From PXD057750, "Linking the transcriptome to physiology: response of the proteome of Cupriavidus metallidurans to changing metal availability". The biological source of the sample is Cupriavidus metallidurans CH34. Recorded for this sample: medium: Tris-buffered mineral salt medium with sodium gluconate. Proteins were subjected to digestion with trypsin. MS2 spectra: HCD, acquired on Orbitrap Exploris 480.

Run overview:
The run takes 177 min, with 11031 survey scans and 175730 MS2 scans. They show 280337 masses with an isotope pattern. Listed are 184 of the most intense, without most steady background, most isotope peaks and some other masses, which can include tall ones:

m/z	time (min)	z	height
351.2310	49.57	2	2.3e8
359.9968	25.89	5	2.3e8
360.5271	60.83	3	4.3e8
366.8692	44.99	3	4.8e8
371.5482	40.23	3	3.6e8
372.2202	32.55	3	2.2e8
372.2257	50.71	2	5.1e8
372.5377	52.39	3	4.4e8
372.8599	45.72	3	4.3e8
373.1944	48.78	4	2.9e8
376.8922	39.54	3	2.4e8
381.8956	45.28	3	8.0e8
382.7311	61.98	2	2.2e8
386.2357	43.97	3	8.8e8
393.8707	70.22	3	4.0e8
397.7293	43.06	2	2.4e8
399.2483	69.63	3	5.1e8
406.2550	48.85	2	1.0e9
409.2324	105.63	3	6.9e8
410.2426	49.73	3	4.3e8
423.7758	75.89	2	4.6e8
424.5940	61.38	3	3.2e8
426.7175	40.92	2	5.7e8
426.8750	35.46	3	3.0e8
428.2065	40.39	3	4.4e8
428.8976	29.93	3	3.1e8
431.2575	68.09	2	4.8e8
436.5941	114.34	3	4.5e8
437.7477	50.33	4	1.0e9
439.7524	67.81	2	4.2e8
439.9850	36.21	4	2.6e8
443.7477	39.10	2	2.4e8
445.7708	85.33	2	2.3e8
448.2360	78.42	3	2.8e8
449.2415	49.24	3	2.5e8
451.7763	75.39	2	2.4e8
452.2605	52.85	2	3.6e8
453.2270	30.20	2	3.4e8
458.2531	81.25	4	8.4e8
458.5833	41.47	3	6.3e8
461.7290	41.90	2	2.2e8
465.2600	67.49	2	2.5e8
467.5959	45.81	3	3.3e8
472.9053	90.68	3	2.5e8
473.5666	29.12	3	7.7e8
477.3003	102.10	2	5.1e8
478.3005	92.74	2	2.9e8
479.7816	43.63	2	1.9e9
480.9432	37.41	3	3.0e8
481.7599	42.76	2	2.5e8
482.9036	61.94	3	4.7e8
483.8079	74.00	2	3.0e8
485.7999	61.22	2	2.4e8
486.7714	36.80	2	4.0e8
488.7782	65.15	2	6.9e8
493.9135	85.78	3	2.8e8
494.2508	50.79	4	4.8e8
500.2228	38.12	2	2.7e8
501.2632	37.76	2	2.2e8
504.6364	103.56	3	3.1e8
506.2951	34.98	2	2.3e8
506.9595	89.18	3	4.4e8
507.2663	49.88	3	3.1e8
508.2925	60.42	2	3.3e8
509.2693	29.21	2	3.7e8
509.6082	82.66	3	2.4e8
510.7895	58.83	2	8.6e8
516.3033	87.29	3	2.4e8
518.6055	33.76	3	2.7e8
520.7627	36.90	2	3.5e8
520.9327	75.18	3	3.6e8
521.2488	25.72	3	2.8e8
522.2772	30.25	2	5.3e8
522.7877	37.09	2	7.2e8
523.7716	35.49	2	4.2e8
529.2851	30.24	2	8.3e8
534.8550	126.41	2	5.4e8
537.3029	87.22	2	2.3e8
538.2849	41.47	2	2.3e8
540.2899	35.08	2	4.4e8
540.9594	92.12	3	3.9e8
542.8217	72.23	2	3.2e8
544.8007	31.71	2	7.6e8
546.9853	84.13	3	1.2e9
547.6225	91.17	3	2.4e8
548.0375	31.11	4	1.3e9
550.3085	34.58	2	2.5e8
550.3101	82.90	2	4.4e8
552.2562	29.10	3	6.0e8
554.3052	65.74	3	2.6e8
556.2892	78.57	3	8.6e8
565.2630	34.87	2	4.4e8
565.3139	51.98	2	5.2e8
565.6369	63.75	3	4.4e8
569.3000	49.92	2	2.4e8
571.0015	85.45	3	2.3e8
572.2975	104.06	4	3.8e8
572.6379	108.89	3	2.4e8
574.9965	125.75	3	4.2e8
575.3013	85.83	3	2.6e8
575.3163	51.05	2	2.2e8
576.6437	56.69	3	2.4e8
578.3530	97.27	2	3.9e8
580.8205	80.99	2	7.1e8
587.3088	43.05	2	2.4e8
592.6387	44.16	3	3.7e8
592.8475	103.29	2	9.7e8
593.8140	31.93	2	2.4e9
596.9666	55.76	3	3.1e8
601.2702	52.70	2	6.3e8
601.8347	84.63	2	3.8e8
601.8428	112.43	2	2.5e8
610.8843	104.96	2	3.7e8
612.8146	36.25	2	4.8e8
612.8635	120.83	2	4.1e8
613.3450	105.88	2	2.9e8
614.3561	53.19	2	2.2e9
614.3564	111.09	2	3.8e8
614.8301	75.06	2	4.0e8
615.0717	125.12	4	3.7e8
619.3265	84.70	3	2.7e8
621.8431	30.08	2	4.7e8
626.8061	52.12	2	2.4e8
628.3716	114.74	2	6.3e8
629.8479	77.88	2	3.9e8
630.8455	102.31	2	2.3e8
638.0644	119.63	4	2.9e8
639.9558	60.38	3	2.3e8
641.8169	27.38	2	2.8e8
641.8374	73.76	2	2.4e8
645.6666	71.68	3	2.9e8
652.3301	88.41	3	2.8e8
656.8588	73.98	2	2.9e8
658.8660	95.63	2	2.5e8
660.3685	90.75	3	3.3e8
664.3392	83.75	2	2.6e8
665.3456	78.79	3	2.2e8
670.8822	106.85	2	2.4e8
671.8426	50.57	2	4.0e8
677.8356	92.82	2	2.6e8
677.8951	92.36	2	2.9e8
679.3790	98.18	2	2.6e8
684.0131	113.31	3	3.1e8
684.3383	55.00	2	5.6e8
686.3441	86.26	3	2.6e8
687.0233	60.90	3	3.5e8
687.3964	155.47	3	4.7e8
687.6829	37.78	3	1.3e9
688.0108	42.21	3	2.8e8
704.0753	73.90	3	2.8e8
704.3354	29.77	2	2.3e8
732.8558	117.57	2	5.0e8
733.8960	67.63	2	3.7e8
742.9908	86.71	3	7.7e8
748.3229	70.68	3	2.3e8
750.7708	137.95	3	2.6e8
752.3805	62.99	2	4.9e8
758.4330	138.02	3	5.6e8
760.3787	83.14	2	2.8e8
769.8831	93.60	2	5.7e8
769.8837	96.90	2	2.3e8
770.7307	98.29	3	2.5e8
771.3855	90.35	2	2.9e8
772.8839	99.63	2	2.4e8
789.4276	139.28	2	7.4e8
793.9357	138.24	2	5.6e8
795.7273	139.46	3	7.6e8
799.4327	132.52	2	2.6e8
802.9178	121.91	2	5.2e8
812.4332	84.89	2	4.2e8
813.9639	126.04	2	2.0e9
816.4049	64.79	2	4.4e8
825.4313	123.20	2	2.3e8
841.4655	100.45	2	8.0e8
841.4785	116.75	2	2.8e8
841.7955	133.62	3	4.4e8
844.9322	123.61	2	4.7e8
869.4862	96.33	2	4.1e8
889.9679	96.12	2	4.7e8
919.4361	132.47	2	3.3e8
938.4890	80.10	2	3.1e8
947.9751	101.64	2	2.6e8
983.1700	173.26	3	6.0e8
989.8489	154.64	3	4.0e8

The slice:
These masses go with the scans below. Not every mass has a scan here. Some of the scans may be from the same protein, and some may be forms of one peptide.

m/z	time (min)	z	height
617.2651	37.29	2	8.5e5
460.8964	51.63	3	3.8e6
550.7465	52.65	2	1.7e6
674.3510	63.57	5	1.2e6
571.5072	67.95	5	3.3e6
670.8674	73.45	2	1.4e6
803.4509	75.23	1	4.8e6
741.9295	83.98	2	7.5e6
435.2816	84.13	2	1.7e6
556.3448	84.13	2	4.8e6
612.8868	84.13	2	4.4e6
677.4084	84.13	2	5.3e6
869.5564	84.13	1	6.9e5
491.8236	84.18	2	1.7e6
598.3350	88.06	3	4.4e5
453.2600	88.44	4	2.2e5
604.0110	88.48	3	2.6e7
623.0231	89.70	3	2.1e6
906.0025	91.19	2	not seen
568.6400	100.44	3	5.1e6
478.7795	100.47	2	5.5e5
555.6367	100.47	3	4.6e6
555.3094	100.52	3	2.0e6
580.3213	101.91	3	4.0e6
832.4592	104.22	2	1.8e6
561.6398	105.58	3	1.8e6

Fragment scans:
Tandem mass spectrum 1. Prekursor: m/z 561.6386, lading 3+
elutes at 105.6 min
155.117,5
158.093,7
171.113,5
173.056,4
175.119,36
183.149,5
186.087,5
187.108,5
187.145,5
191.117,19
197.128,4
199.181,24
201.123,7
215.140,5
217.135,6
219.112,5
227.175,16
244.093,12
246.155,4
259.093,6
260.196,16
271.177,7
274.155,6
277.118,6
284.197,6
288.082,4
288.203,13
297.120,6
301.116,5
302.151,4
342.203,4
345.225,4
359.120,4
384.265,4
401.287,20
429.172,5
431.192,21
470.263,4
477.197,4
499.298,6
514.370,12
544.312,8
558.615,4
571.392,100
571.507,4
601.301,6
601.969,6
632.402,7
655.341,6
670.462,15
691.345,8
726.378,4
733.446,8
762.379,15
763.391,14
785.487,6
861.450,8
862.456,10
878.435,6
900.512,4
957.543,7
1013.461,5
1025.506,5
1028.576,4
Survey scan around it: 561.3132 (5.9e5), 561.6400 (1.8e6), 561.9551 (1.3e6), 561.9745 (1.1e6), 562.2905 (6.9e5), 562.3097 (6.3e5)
Fragment ions:
y1: 175.119
y2: 288.203
y3: 401.287
y4: 514.370
y5: 571.392
y6: 670.462
y7: 785.487
y8: 900.512
y9: 957.543
y10: 1028.576
b2: 227.175
b3: 342.203
b4: 470.263
b6: 655.341
b7: 726.378
b10: 1013.461
y1-NH3: 158.093
y2-NH3: 271.177
y3-NH3: 384.265
a2: 199.181
internal-GL: 171.113
internal-GD: 173.056
internal-QG: 186.087
internal-DQ: 244.093
internal-GLL: 284.197
internal-GDN(+0.98): 288.082
internal-DQG: 301.116
internal-AGDN(+0.98): 359.120
internal-DQGQ: 429.172
Potential peptides:
1) LLDQGQAGDN(+0.98)VGLLLR (confidence 99%)

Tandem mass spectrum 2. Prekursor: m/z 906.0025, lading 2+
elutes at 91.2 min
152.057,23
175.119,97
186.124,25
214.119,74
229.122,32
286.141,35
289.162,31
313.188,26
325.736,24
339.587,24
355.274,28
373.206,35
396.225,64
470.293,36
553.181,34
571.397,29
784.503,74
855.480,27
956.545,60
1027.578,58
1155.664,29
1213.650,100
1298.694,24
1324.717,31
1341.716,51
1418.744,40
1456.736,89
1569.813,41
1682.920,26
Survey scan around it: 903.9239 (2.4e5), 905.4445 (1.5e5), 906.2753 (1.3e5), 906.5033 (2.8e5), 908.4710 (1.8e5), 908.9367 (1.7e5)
Relative to scan 1, this peptide measures about 128.10 Da heavier. Recurring here: that scan's y1 and y5. Moved by the same mass: scan 1's b2 to 355.274 (b3 here), b3 to 470.293 (b4 here).
Fragment ions:
y1: 175.119
y5: 571.397
y7: 784.503
y9: 956.545
y10: 1027.578
y12: 1213.650
y13: 1341.716
y14: 1456.736
y15: 1569.813
y16: 1682.920
b3: 355.274
b4: 470.293
internal-NV-CO: 186.124
internal-NV: 214.119
Potential peptides:
1) KLLDQGQ(+0.98)AGDNVGLLLR (confidence 90%)

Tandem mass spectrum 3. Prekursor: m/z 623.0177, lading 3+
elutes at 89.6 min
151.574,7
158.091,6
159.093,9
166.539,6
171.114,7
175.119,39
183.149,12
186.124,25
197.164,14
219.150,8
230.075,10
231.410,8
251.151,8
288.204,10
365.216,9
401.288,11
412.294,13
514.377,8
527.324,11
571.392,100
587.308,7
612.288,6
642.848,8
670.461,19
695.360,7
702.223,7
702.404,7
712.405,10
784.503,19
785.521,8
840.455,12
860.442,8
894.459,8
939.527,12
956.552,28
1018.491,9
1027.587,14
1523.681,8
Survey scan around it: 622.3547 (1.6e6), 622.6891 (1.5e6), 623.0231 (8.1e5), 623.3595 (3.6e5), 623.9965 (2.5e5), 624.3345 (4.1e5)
Relative to scan 2, the neutral mass is about 56.04 Da heavier. Recurring here: that scan's y1, y5, y7, y9 and y10.
Fragment ions:
y1: 175.119
y2: 288.204
y3: 401.288
y4: 514.377
y5: 571.392
y6: 670.461
y7: 784.503
y9: 956.552
y10: 1027.587
b1: 186.124
b3: 412.294
b4: 527.324
b6: 712.405
b7: 840.455
y1-NH3: 158.091
y9-NH3: 939.527
b8-NH3: 894.459
internal-GL: 171.114
Potential peptides:
1) (+57.02)-KLLDQGQAGDNVGLLLR (confidence 75%)
2) K(+57.02)LLDQGQAGDNVGLLLR (confidence 15%)
These differ only in where the modification sits.

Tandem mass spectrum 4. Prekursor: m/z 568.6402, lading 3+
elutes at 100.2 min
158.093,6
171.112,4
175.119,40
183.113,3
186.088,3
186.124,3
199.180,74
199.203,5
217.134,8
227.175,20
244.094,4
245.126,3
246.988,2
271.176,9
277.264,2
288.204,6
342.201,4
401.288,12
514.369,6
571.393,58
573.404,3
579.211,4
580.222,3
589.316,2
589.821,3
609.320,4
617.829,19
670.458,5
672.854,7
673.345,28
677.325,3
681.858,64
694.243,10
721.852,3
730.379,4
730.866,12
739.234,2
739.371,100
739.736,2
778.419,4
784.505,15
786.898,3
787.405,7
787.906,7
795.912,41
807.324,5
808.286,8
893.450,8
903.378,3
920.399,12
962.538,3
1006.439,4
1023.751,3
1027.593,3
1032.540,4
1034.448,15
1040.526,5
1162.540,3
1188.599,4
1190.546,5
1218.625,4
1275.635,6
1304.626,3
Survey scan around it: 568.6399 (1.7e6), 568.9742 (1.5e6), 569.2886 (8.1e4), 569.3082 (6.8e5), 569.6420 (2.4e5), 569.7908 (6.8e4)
Fragment ions: no assignments
Potential peptides: none found

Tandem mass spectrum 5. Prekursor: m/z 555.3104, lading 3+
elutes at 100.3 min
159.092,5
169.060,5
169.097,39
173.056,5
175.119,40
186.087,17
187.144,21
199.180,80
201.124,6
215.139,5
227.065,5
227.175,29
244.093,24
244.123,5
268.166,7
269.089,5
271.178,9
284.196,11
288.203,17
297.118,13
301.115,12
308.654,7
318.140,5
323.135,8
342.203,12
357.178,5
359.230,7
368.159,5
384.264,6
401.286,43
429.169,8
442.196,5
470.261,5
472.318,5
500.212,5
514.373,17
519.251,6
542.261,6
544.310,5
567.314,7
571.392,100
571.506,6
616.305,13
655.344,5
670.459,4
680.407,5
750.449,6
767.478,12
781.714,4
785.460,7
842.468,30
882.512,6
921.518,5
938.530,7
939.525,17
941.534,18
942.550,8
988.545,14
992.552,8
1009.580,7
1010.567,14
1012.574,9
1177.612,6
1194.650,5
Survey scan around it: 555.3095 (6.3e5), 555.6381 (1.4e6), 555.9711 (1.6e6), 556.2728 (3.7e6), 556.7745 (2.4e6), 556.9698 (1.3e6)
Compared with scan 1, the neutral mass is about 18.98 Da lighter. Shared peaks include that scan's b4, b6, y1, y2, y3, y4, y5 and y6. Shifted by that mass: scan 1's y10 to 1009.580.
Fragment ions:
y1: 175.119
y2: 288.203
y3: 401.286
y4: 514.373
y5: 571.392
y6: 670.459
y9: 938.530
y10: 1009.580
y12: 1194.650
b2: 227.175
b3: 342.203
b4: 470.261
b6: 655.344
y2-NH3: 271.178
y3-NH3: 384.264
y7-NH3: 767.478
y9-NH3: 921.518
y10-NH3: 992.552
a2: 199.180
internal-QG: 186.087
internal-DQ: 244.093
internal-GD(-18.01)N: 269.089
internal-GLL: 284.196
internal-DQG: 301.115
internal-LDQ: 357.178
internal-DQGQ: 429.169
Potential peptides:
1) LLDQGQAGD(-18.01)NVGLLLR (confidence 85%)

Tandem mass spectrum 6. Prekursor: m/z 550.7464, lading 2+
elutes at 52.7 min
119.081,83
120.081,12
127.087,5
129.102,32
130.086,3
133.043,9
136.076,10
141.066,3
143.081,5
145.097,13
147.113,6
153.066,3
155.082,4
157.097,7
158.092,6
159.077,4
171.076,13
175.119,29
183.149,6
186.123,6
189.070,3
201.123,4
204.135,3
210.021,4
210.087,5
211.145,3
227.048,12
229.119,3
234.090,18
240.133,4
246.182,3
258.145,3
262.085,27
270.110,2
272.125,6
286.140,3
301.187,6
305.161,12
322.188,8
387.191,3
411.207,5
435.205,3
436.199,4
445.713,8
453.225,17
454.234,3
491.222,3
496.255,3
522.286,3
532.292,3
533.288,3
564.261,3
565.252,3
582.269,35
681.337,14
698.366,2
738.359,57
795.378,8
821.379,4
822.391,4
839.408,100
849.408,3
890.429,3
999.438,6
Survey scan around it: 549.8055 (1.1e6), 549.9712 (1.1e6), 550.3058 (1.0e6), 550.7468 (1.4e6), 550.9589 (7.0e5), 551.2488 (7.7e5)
Fragment ions:
y1: 175.119
y2: 322.188
y3: 453.225
y4: 582.269
y5: 681.337
y6: 738.359
y7: 839.408
y8: 999.438
b2: 262.085
y1-NH3: 158.092
y2-NH3: 305.161
y3-NH3: 436.199
y4-H2O: 564.261
y7-H2O^2: 411.207
y8-H2O^2: 491.222
a2: 234.090
internal-GV-CO: 129.102
internal-TG-H2O: 141.066
internal-GV: 157.097
internal-TG: 159.077
internal-VE-CO: 201.123
internal-VE: 229.119
internal-TGV-H2O: 240.133
internal-TGV: 258.145
internal-GVE: 286.140
F immonium: 120.081
C(cam) immonium: 133.043
Potential peptides:
1) TC(+57.02)TGVEMFR (confidence 99%)

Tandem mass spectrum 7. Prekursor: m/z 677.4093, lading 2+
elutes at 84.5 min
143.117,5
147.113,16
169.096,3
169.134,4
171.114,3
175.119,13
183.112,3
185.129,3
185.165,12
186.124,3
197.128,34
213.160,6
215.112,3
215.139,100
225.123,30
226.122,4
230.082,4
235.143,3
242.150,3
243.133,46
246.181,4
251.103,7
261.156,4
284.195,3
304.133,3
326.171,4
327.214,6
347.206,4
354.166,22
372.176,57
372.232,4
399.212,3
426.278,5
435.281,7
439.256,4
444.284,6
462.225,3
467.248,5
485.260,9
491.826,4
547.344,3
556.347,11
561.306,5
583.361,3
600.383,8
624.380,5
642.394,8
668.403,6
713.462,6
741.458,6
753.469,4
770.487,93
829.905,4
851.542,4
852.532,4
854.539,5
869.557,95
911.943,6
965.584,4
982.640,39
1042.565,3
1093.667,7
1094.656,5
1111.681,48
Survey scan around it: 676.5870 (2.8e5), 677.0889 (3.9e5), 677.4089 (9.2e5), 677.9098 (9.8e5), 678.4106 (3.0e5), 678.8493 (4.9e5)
Fragment ions:
y1: 147.113
y2: 246.181
y4: 444.284
y5: 600.383
y6: 713.462
y7: 770.487
y8: 869.557
y8^2: 435.281
y9: 982.640
y9^2: 491.826
y10: 1111.681
y10^2: 556.347
b2: 243.133
b3: 372.176
b4: 485.260
y5-NH3: 583.361
y8-H2O: 851.542
y8-NH3: 852.532
y10-H2O: 1093.667
y10-NH3: 1094.656
y10-H2O^2: 547.344
b2-H2O: 225.123
b3-H2O: 354.166
b4-H2O: 467.248
a2: 215.139
parent-H2O^2: 668.403
internal-GI-CO: 143.117
internal-GI: 171.114
internal-IV-CO: 185.165
internal-IV: 213.160
internal-GIR: 327.214
Potential peptides:
1) EIEIVGIRPTVK (confidence 99%)

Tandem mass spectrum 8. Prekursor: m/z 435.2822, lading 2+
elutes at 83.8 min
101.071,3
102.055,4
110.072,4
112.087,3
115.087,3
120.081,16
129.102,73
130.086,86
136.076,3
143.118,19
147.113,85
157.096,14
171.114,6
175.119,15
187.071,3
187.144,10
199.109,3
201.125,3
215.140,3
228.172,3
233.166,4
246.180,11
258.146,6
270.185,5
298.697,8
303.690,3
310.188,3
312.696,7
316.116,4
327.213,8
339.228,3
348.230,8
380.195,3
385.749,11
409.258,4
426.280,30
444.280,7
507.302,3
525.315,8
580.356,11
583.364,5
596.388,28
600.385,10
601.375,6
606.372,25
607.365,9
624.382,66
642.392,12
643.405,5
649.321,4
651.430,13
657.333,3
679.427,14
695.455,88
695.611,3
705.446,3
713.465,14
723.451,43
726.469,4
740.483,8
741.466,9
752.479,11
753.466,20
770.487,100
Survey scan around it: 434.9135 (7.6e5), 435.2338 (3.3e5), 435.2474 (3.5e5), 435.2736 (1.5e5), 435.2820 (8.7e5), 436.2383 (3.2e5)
Against scan 7, this peptide measures about 484.25 Da lighter. The two peak together, so the shorter may have broken off the longer in the ion source. Recurring here: that scan's y1, y2, y4, y5, y6 and y7.
Fragment ions:
y1: 147.113
y2: 246.180
y4: 444.280
y5: 600.385
y6: 713.465
y7: 770.487
y7^2: 385.749
b2: 157.096
b3: 270.185
b4: 426.280
b6: 624.382
b6^2: 312.696
b7: 723.451
y1-NH3: 130.086
y2-H2O: 228.172
y5-NH3: 583.364
y6-H2O: 695.455
y6-H2O^2: 348.230
y7-H2O: 752.479
y7-NH3: 753.466
b4-NH3: 409.258
b6-H2O: 606.372
b6-NH3: 607.365
b6-H2O^2: 303.690
b7-H2O: 705.446
a2: 129.102
a6: 596.388
internal-GI-CO: 143.118
internal-GI: 171.114
internal-PT: 199.109
internal-GIR: 327.213
R-NH3 immonium: 112.087
Potential peptides:
1) VGIRPTVK (confidence 99%)

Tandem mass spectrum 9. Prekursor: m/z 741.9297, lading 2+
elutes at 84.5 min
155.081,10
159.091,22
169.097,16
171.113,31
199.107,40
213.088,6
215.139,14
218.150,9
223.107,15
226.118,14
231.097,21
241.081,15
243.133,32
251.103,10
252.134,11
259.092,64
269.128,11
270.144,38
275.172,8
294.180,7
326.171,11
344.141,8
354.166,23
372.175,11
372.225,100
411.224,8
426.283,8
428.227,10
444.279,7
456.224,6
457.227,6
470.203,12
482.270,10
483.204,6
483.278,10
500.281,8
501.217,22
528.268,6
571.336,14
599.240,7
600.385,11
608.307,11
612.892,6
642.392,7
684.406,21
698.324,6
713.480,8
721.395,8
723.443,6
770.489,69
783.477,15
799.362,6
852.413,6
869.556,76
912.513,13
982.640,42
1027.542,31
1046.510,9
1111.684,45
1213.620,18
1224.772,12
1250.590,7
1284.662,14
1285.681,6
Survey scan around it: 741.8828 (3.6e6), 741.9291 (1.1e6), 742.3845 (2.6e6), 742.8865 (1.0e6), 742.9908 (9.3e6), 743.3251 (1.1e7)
Relative to scan 7, the neutral mass is about 129.04 Da heavier. Recurring here: that scan's y4, y5, y7, y8, y9 and y10. Shifted by that mass: scan 7's b2 to 372.175 (b3 here), b3 to 501.217 (b4 here).
Fragment ions:
y4: 444.279
y5: 600.385
y6: 713.480
y7: 770.489
y8: 869.556
y9: 982.640
y10: 1111.684
y11: 1224.772
y11^2: 612.892
b2: 259.092
b3: 372.175
b4: 501.217
y8-H2O^2: 426.283
b2-H2O: 241.081
b3-H2O: 354.166
b4-H2O: 483.204
a2: 231.097
Potential peptides:
1) EEIEIVGIRPTVK (confidence 99%)

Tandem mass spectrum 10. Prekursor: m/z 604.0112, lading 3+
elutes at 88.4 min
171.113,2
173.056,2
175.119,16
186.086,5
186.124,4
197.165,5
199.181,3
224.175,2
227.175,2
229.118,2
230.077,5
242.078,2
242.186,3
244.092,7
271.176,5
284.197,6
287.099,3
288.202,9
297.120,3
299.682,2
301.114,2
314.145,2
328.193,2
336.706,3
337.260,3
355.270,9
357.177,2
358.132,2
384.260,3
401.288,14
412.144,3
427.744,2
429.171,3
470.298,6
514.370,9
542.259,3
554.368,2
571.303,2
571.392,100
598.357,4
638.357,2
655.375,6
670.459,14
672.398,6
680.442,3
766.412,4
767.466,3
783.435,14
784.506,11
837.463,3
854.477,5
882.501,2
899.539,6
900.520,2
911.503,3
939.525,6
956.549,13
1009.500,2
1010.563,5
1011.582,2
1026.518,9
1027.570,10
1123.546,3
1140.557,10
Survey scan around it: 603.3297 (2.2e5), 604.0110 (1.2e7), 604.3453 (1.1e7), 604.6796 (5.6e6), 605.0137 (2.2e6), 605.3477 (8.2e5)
Against scan 2, the neutral mass is about 0.98 Da lighter. The peaks in common include scan 2's b3, b4, y1, y5, y7 and y9.
Fragment ions:
y1: 175.119
y2: 288.202
y3: 401.288
y4: 514.370
y5: 571.392
y6: 670.459
y7: 784.506
y8: 899.539
y9: 956.549
b2: 242.186
b3: 355.270
b4: 470.298
b5: 598.357
b5^2: 299.682
b6: 655.375
b6^2: 328.193
b7: 783.435
b8: 854.477
b8^2: 427.744
b9: 911.503
b10: 1026.518
b11: 1140.557
y2-NH3: 271.176
y3-NH3: 384.260
y5-NH3: 554.368
y7-NH3: 767.466
y8-NH3: 882.501
y9-NH3: 939.525
y10-NH3: 1010.563
b2-H2O: 224.175
b3-H2O: 337.260
b6-NH3: 638.357
b7-NH3: 766.412
b10-NH3: 1009.500
b11-NH3: 1123.546
internal-GL: 171.113
internal-GD: 173.056
internal-QG: 186.086
internal-LL-CO: 199.181
internal-LL: 227.175
internal-LD: 229.118
internal-DN: 230.077
internal-DQ: 244.092
internal-GLL: 284.197
internal-GDN: 287.099
internal-DQG: 301.114
internal-QGQ: 314.145
internal-LDQ: 357.177
internal-DQGQ: 429.171
Potential peptides:
1) KLLDQGQAGDNVGLLLR (confidence 99%)

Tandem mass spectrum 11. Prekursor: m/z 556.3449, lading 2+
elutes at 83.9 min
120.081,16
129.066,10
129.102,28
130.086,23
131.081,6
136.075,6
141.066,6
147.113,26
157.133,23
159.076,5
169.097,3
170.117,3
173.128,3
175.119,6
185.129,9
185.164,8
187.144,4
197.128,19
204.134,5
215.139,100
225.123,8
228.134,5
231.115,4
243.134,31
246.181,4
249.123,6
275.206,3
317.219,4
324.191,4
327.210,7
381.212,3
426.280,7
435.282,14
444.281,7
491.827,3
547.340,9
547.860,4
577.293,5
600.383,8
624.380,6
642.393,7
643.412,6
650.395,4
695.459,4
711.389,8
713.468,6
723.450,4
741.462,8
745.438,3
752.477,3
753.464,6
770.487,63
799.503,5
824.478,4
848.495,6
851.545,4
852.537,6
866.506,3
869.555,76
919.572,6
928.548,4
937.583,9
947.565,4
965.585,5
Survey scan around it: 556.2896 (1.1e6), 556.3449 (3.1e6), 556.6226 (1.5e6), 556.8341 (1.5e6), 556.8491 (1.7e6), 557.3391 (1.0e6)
Against scan 8, the neutral mass is about 242.13 Da heavier. The two peak together, so the shorter may have broken off the longer in the ion source. Recurring here: scan 8's y1, y2, y4, y5, y6 and y7. Shifted by that mass: scan 8's b6 to 866.506 (b8 here), b7 to 965.585 (b9 here).
Fragment ions:
y1: 147.113
y2: 246.181
y4: 444.281
y5: 600.383
y6: 713.468
y7: 770.487
y8: 869.555
y8^2: 435.282
y9^2: 491.827
b2: 243.134
b8: 866.506
b9: 965.585
y1-H2O: 129.102
y1-NH3: 130.086
y6-H2O: 695.459
y7-H2O: 752.477
y7-NH3: 753.464
y8-H2O: 851.545
y8-NH3: 852.537
y8-H2O^2: 426.280
b2-H2O: 225.123
b3-H2O: 324.191
b4-H2O: 381.212
b6-H2O: 650.395
b8-H2O: 848.495
b9-H2O: 947.565
a2: 215.139
a9: 937.583
parent-H2O^2: 547.340
Potential peptides:
1) EIVGIRPTVK (confidence 99%)

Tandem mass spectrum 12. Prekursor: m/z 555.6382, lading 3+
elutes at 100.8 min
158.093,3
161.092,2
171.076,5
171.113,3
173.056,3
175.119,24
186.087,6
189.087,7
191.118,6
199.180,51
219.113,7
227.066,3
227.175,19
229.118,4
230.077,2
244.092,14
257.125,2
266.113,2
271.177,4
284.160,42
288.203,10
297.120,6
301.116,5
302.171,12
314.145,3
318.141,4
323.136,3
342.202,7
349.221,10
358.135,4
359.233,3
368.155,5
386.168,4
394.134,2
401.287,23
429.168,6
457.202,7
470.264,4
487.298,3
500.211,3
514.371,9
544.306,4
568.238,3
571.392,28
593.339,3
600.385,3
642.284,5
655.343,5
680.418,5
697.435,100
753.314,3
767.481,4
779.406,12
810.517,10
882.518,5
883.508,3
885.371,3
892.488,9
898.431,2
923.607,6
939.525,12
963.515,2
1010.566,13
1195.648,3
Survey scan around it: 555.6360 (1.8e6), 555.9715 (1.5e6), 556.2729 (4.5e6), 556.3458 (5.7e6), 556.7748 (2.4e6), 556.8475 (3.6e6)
Relative to scan 5, this peptide measures about 0.98 Da heavier. Shared peaks include scan 5's b3, b4, b6, y1, y2, y3, y4 and y5. Moved by the same mass: that scan's y9 to 939.525, y10 to 1010.566, y12 to 1195.648.
Fragment ions:
y1: 175.119
y2: 288.203
y3: 401.287
y4: 514.371
y5: 571.392
y7: 767.481
y9: 939.525
y10: 1010.566
y12: 1195.648
b2: 227.175
b3: 342.202
b4: 470.264
b6: 655.343
b9: 898.431
y1-NH3: 158.093
y2-NH3: 271.177
a2: 199.180
internal-AGD: 244.092
internal-GQA: 257.125
internal-DQG: 301.116
internal-QGQ: 314.145
Potential peptides:
1) LLDQGQAGDN(-17.03)VGLLLR (confidence 75%)

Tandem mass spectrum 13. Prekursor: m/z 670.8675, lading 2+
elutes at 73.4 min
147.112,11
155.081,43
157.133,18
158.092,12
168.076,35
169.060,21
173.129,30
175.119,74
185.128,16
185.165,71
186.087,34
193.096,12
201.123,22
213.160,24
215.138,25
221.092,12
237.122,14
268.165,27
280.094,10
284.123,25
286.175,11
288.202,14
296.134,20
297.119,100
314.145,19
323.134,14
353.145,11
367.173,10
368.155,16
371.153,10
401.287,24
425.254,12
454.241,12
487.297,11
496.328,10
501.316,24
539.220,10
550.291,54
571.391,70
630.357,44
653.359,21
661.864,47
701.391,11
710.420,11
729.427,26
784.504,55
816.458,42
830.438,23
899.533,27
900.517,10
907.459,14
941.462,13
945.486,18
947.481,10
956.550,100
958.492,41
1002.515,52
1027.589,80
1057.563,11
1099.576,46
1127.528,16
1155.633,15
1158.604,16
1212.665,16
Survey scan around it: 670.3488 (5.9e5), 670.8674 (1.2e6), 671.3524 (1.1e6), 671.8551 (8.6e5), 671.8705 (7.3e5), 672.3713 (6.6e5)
Relative to scan 10, the neutral mass is about 469.29 Da lighter. Recurring here: scan 10's y1, y2, y3, y5, y7, y8 and y9. Shifted by that mass: that scan's b6 to 186.087 (b2 here), b7 to 314.145 (b3 here).
Fragment ions:
y1: 175.119
y2: 288.202
y3: 401.287
y5: 571.391
y7: 784.504
y8: 899.533
y9: 956.550
y10: 1027.589
y12: 1212.665
b2: 186.087
b3: 314.145
b2-H2O: 168.076
b2-NH3: 169.060
b3-H2O: 296.134
b3-NH3: 297.119
b4-H2O: 367.173
b4-NH3: 368.155
b6-H2O: 539.220
a2: 158.092
parent-H2O^2: 661.864
Potential peptides:
1) QGQAGDNVGLLLR (confidence 99%)

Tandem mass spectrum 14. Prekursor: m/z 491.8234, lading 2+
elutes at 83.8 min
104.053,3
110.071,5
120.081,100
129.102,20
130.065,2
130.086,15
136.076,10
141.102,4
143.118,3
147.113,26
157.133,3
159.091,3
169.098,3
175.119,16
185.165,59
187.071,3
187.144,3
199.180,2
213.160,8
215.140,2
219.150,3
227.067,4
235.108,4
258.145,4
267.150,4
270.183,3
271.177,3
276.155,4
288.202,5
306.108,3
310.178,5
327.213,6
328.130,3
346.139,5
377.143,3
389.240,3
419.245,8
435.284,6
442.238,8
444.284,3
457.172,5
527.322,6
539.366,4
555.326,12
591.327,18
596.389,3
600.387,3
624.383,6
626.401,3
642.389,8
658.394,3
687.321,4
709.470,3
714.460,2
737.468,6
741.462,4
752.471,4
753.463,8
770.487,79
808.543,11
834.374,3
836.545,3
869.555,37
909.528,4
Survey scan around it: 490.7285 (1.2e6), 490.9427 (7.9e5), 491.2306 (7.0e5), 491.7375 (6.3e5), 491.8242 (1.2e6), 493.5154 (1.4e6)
Against scan 8, the neutral mass is about 113.08 Da heavier. The peaks in common include scan 8's y1, y4, y5 and y7. Moved by the same mass: scan 8's b2 to 270.183 (b3 here), b4 to 539.366 (b5 here), b6 to 737.468 (b7 here), b7 to 836.545 (b8 here).
Fragment ions:
y1: 147.113
y4: 444.284
y5: 600.387
y7: 770.487
y8: 869.555
y8^2: 435.284
b2: 213.160
b3: 270.183
b5: 539.366
b7: 737.468
b8: 836.545
y1-H2O: 129.102
y1-NH3: 130.086
y7-H2O: 752.471
y7-NH3: 753.463
a2: 185.165
a7: 709.470
a8: 808.543
internal-GIR: 327.213
Potential peptides:
1) IVGIRPTVK (confidence 99%)

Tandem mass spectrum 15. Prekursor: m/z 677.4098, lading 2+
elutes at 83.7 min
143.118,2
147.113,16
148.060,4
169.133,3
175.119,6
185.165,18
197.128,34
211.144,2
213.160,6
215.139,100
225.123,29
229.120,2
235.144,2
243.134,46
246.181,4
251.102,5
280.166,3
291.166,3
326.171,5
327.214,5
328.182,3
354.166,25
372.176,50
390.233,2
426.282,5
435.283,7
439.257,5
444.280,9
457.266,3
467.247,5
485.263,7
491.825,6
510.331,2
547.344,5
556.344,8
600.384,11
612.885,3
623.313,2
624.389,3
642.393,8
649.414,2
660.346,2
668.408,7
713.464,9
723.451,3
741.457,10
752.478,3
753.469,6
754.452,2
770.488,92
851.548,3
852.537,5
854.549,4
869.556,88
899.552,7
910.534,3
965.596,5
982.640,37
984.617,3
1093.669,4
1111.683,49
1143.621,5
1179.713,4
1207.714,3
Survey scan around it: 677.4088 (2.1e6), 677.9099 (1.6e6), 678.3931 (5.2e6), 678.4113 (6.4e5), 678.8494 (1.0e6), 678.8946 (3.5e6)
The same precursor as scan 7. The peaks in common include that scan's y6, y7, y8, y8^2, y9, y9^2, y10 and y10^2.
Fragment ions:
y1: 147.113
y2: 246.181
y4: 444.280
y5: 600.384
y6: 713.464
y7: 770.488
y8: 869.556
y8^2: 435.283
y9: 982.640
y9^2: 491.825
y10: 1111.683
y10^2: 556.344
y11^2: 612.885
b2: 243.134
b3: 372.176
b4: 485.263
b8: 910.534
b11: 1207.714
y7-H2O: 752.478
y7-NH3: 753.469
y8-H2O: 851.548
y8-NH3: 852.537
y8-H2O^2: 426.282
y10-H2O: 1093.669
y10-H2O^2: 547.344
b2-H2O: 225.123
b3-H2O: 354.166
b4-H2O: 467.247
a2: 215.139
a4: 457.266
a11: 1179.713
parent-H2O^2: 668.408
internal-IV-CO: 185.165
internal-IV: 213.160
internal-GIR: 327.214
Potential peptides:
1) EIEIVGIRPTVK (confidence 99%)

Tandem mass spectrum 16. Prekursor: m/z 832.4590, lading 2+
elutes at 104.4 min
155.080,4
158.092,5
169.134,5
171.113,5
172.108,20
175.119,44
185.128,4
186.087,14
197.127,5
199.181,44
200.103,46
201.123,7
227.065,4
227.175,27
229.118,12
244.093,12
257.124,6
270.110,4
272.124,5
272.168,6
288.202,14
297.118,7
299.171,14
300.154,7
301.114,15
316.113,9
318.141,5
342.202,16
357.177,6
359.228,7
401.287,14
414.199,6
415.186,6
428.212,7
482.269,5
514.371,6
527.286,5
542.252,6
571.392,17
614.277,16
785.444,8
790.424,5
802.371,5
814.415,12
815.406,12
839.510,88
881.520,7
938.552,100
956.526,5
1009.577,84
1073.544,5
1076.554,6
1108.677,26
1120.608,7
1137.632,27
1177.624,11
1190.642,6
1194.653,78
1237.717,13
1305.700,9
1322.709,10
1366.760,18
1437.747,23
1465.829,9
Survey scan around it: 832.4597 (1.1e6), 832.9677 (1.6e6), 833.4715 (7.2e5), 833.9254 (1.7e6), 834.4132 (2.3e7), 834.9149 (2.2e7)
The same neutral mass as scan 5, in a different charge state, but 4 min later. The peaks in common include scan 5's b3, y1, y2, y3, y4, y5, y10 and y12.
Fragment ions:
y1: 175.119
y2: 288.202
y3: 401.287
y4: 514.371
y5: 571.392
y8: 881.520
y10: 1009.577
y11: 1137.632
y12: 1194.653
y13: 1322.709
y14: 1437.747
b2: 227.175
b3: 342.202
b5: 527.286
y1-NH3: 158.092
y11-NH3: 1120.608
y12-NH3: 1177.624
y13-NH3: 1305.700
a2: 199.181
internal-GL: 171.113
internal-QA-CO: 172.108
internal-QG: 186.087
internal-QA: 200.103
internal-LD-CO: 201.123
internal-LD: 229.118
internal-DQ: 244.093
internal-GQA: 257.124
internal-DQG: 301.114
internal-LDQ: 357.177
internal-LDQG: 414.199
Potential peptides:
1) LLDQGQAGD(-18.01)NVGLLLR (confidence 85%)

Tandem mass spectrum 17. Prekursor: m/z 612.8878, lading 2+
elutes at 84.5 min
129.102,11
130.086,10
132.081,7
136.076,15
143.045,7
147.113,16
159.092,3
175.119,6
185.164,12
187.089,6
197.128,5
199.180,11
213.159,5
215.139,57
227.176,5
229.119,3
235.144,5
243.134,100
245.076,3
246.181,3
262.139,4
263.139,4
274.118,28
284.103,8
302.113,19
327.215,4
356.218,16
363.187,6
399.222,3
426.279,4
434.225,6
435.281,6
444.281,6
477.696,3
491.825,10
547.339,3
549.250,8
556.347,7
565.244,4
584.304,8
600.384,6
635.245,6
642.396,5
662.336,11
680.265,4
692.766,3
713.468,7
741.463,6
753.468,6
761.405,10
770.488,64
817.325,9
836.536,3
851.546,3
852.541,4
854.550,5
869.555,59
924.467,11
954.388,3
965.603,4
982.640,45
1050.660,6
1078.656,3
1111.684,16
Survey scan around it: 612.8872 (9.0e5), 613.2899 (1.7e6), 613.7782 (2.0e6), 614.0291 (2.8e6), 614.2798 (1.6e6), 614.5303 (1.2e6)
Compared with scan 11, this peptide measures about 113.09 Da heavier. The two peak together, so the shorter may have broken off the longer in the ion source. Recurring here: that scan's y2, y4, y5, y6, y7, y8, y8^2 and y9^2. Moved by the same mass: scan 11's b2 to 356.218 (b3 here), b9 to 1078.656 (b10 here).
Fragment ions:
y1: 147.113
y2: 246.181
y4: 444.281
y5: 600.384
y6: 713.468
y7: 770.488
y8: 869.555
y8^2: 435.281
y9: 982.640
y9^2: 491.825
y10: 1111.684
y10^2: 556.347
b2: 243.134
b3: 356.218
b10: 1078.656
y1-H2O: 129.102
y1-NH3: 130.086
y7-NH3: 753.468
y8-H2O: 851.546
y10-H2O^2: 547.339
a2: 215.139
a10: 1050.660
internal-IV-CO: 185.164
internal-IV: 213.159
internal-GIR: 327.215
internal-EIVG: 399.222
internal-VGIR: 426.279
Potential peptides:
1) IEIVGIRPTVK (confidence 99%)

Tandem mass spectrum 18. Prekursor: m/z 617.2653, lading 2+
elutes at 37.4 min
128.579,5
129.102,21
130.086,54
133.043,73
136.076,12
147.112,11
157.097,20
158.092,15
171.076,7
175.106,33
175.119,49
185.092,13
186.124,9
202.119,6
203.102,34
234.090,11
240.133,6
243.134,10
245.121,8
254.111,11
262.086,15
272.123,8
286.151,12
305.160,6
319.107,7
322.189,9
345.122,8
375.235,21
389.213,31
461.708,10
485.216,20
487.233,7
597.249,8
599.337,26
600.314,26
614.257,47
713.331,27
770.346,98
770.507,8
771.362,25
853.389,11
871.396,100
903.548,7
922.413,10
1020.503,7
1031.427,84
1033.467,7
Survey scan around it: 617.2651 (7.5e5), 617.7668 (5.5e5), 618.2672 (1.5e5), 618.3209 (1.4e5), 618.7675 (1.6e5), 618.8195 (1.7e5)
Relative to scan 6, the neutral mass is about 133.04 Da heavier. Shared peaks include that scan's y1 and y2. Shifted by that mass: that scan's y6 to 871.396 (y7 here).
Fragment ions:
y1: 175.119
y2: 322.189
y3: 485.216
y4: 614.257
y5: 713.331
y6: 770.346
y7: 871.396
y8: 1031.427
b2: 203.102
y1-NH3: 158.092
y2-NH3: 305.160
y7-H2O: 853.389
b2-H2O: 185.092
b3-H2O: 345.122
a2: 175.106
internal-GV-CO: 129.102
internal-GV: 157.097
internal-TC(+57.02)-CO: 234.090
internal-TC(+57.02): 262.086
internal-C(+57.02)TG: 319.107
C(cam) immonium: 133.043
Potential peptides:
1) TTC(+57.02)TGVEM(+31.99)FR (confidence 90%)

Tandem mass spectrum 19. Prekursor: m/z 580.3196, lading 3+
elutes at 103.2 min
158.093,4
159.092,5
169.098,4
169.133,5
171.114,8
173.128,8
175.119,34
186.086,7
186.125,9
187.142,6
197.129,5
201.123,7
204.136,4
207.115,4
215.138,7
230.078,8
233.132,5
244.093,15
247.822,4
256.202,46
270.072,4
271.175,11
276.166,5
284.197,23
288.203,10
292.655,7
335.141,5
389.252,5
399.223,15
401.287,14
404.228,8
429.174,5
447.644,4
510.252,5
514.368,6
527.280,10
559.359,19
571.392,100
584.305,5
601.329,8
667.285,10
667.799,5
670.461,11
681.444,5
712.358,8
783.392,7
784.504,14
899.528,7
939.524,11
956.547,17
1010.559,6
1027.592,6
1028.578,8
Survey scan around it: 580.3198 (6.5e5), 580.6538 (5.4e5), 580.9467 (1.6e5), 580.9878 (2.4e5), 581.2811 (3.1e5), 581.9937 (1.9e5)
Against scan 1, this peptide measures about 56.04 Da heavier. The peaks in common include that scan's y1, y2, y3, y4, y5 and y6. Moved by the same mass: that scan's y8 to 956.547 (y9 here).
Fragment ions:
y1: 175.119
y2: 288.203
y3: 401.287
y4: 514.368
y5: 571.392
y6: 670.461
y7: 784.504
y8: 899.528
y9: 956.547
y10: 1027.592
b1: 171.114
b2: 284.197
b3: 399.223
b4: 527.280
b5: 584.305
b6: 712.358
b7: 783.392
y1-NH3: 158.093
y2-NH3: 271.175
y9-NH3: 939.524
y10-NH3: 1010.559
b4-NH3: 510.252
a2: 256.202
internal-QG: 186.086
internal-DN: 230.078
internal-DQ: 244.093
internal-DQGQ: 429.174
Potential peptides:
1) (+57.02)-LLDQGQAGDNVGLLLR (confidence 80%)

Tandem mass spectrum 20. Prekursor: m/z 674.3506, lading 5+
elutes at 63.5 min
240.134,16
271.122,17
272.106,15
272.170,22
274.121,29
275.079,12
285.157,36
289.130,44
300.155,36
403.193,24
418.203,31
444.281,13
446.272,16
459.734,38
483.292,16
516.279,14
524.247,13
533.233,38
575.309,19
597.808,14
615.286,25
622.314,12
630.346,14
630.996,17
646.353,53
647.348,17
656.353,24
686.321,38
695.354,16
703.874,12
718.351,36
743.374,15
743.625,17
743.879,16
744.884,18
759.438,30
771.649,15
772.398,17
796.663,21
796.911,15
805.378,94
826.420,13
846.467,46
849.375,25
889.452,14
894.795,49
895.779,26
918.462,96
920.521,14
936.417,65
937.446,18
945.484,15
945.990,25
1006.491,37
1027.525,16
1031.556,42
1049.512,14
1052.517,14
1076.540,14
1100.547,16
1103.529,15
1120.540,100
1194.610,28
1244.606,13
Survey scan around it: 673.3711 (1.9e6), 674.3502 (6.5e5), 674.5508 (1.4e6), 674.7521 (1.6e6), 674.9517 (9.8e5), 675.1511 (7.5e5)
Fragment ions:
y4: 418.203
y5: 533.233
y6: 718.351
y7: 805.378
y7^2: 403.193
y8: 918.462
y8^2: 459.734
y9: 1031.556
y9^2: 516.279
y10: 1194.610
y10^2: 597.808
y11^2: 647.348
y16^3: 622.314
y19^2: 1100.547
y24^3: 894.795
b3: 285.157
internal-PGSIK: 483.292
Potential peptides:
1) GQVLC(+57.02)KPGSIKPHTHFTGEVYILSK(+57.02)DEGGR (confidence 40%)

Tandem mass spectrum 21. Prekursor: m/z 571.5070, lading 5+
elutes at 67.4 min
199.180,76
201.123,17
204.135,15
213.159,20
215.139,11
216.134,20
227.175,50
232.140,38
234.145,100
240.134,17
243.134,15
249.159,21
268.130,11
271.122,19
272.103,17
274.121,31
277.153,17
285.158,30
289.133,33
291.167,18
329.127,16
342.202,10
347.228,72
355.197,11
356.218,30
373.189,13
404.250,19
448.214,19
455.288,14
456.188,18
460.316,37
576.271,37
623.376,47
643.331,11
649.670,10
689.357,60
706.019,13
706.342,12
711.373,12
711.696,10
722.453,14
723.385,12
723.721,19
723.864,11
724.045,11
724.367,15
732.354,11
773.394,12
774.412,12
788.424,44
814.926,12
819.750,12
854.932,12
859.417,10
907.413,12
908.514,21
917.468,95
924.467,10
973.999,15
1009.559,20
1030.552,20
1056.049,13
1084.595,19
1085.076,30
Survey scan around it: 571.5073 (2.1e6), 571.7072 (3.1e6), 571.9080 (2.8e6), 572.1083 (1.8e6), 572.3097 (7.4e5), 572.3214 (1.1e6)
Fragment ions:
y2: 234.145
y3: 347.228
y4: 460.316
y5: 623.376
y6: 722.453
y8: 908.514
y9: 1009.559
y14^2: 814.926
y19^2: 1084.595
y19^3: 723.385
b3: 285.158
b19^3: 711.373
y2-H2O: 216.134
y12-NH3^2: 689.357
b3-NH3: 268.130
internal-PGSI: 355.197
internal-VLC(+57.02): 373.189
y19^3 isotope: 723.721
Potential peptides:
1) GQVLC(+57.02)KPGSIK(+57.02)PHTHFTGEVYILSK (confidence 20%)
2) GQVLC(+57.02)K(+57.02)PGSIKPHTHFTGEVYILSK (confidence 10%)
These differ only in where the modification sits.

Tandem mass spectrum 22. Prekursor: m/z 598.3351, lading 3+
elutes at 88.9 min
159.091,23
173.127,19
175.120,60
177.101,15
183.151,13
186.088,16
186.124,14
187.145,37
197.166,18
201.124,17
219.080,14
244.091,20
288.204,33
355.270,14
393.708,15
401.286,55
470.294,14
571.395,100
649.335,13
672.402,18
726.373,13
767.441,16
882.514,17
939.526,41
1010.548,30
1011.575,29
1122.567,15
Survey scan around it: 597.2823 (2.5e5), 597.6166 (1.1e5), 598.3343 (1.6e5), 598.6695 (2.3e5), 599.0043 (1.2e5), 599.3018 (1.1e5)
Compared with scan 10, this peptide measures about 17.03 Da lighter. Shared peaks include scan 10's b3, b4, y1, y2, y3 and y5. Shifted by that mass: that scan's y8 to 882.514, y9 to 939.526.
Fragment ions:
y1: 175.120
y2: 288.204
y3: 401.286
y5: 571.395
y8: 882.514
y9: 939.526
y10: 1010.548
b3: 355.270
b4: 470.294
internal-QG: 186.088
internal-DQ: 244.091
Potential peptides:
1) KLLDQGQAGDN(-17.03)VGLLLR (confidence 70%)

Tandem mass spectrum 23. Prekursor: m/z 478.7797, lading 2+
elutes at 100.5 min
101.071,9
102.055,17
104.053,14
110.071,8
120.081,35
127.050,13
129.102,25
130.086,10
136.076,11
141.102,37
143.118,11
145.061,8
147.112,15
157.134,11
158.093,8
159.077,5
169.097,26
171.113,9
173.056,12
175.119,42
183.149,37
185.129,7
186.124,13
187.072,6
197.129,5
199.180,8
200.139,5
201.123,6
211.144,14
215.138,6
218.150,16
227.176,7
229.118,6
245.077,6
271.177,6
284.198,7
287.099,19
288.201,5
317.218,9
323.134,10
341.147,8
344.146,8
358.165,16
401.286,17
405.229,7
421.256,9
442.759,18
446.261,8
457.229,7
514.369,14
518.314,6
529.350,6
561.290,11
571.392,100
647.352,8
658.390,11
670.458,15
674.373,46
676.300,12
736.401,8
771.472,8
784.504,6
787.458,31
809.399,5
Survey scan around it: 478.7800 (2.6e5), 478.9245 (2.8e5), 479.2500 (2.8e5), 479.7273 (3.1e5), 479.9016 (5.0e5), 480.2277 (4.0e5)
Relative to scan 13, the neutral mass is about 384.18 Da lighter. The peaks in common include scan 13's y1, y2, y3, y5 and y7.
Fragment ions:
y1: 175.119
y2: 288.201
y3: 401.286
y4: 514.369
y5: 571.392
y6: 670.458
y7: 784.504
b2: 173.056
b3: 287.099
y1-NH3: 158.093
y2-NH3: 271.177
a2: 145.061
internal-GLL: 284.198
Potential peptides:
1) GDNVGLLLR (confidence 99%)

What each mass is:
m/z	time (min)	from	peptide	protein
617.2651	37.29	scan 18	TTC(+57.02)TGVEM(+31.99)FR	tuf1
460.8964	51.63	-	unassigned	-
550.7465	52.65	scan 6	TC(+57.02)TGVEMFR	tuf1
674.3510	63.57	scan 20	GQVLC(+57.02)KPGSIKPHTHFTGEVYILSK(+57.02)DEGGR (only a guess)	tuf1, if the peptide is right
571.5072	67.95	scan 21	GQVLC(+57.02)KPGSIK(+57.02)PHTHFTGEVYILSK (only a guess)	tuf1, if the peptide is right
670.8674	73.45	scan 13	QGQAGDNVGLLLR	tuf1
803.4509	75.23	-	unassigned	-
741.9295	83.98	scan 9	EEIEIVGIRPTVK	tuf1
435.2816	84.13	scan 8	VGIRPTVK	tuf1
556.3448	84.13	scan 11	EIVGIRPTVK	tuf1
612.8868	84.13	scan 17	IEIVGIRPTVK	tuf1
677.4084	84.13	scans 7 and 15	EIEIVGIRPTVK	tuf1
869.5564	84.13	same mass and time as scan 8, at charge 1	VGIRPTVK	tuf1
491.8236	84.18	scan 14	IVGIRPTVK	tuf1
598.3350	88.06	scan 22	KLLDQGQAGDN(-17.03)VGLLLR (uncertain)	tuf1, if the peptide is right
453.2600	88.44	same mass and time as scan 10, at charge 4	KLLDQGQAGDNVGLLLR	tuf1
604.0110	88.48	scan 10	KLLDQGQAGDNVGLLLR	tuf1
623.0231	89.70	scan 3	(+57.02)-KLLDQGQAGDNVGLLLR (site uncertain)	tuf1
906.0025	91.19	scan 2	KLLDQGQ(+0.98)AGDNVGLLLR	tuf1
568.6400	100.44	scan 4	unassigned	-
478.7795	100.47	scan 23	GDNVGLLLR	tuf1
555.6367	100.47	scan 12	LLDQGQAGDN(-17.03)VGLLLR (uncertain)	tuf1, if the peptide is right
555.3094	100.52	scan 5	LLDQGQAGD(-18.01)NVGLLLR	tuf1
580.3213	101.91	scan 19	(+57.02)-LLDQGQAGDNVGLLLR (uncertain)	tuf1, if the peptide is right
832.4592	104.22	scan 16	LLDQGQAGD(-18.01)NVGLLLR	tuf1
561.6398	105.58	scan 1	LLDQGQAGDN(+0.98)VGLLLR	tuf1

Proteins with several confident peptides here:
- Scans 1, 2, 3, 5, 6, 7, 8, 9, 10, 11, 13, 14, 15, 16, 17, 18 and 23: 12 peptides of Elongation factor Tu (tuf1, Q1LI13). These scans cover residues 243-282 of its 396 residues. Scans 12, 19, 20, 21 and 22 may belong here too.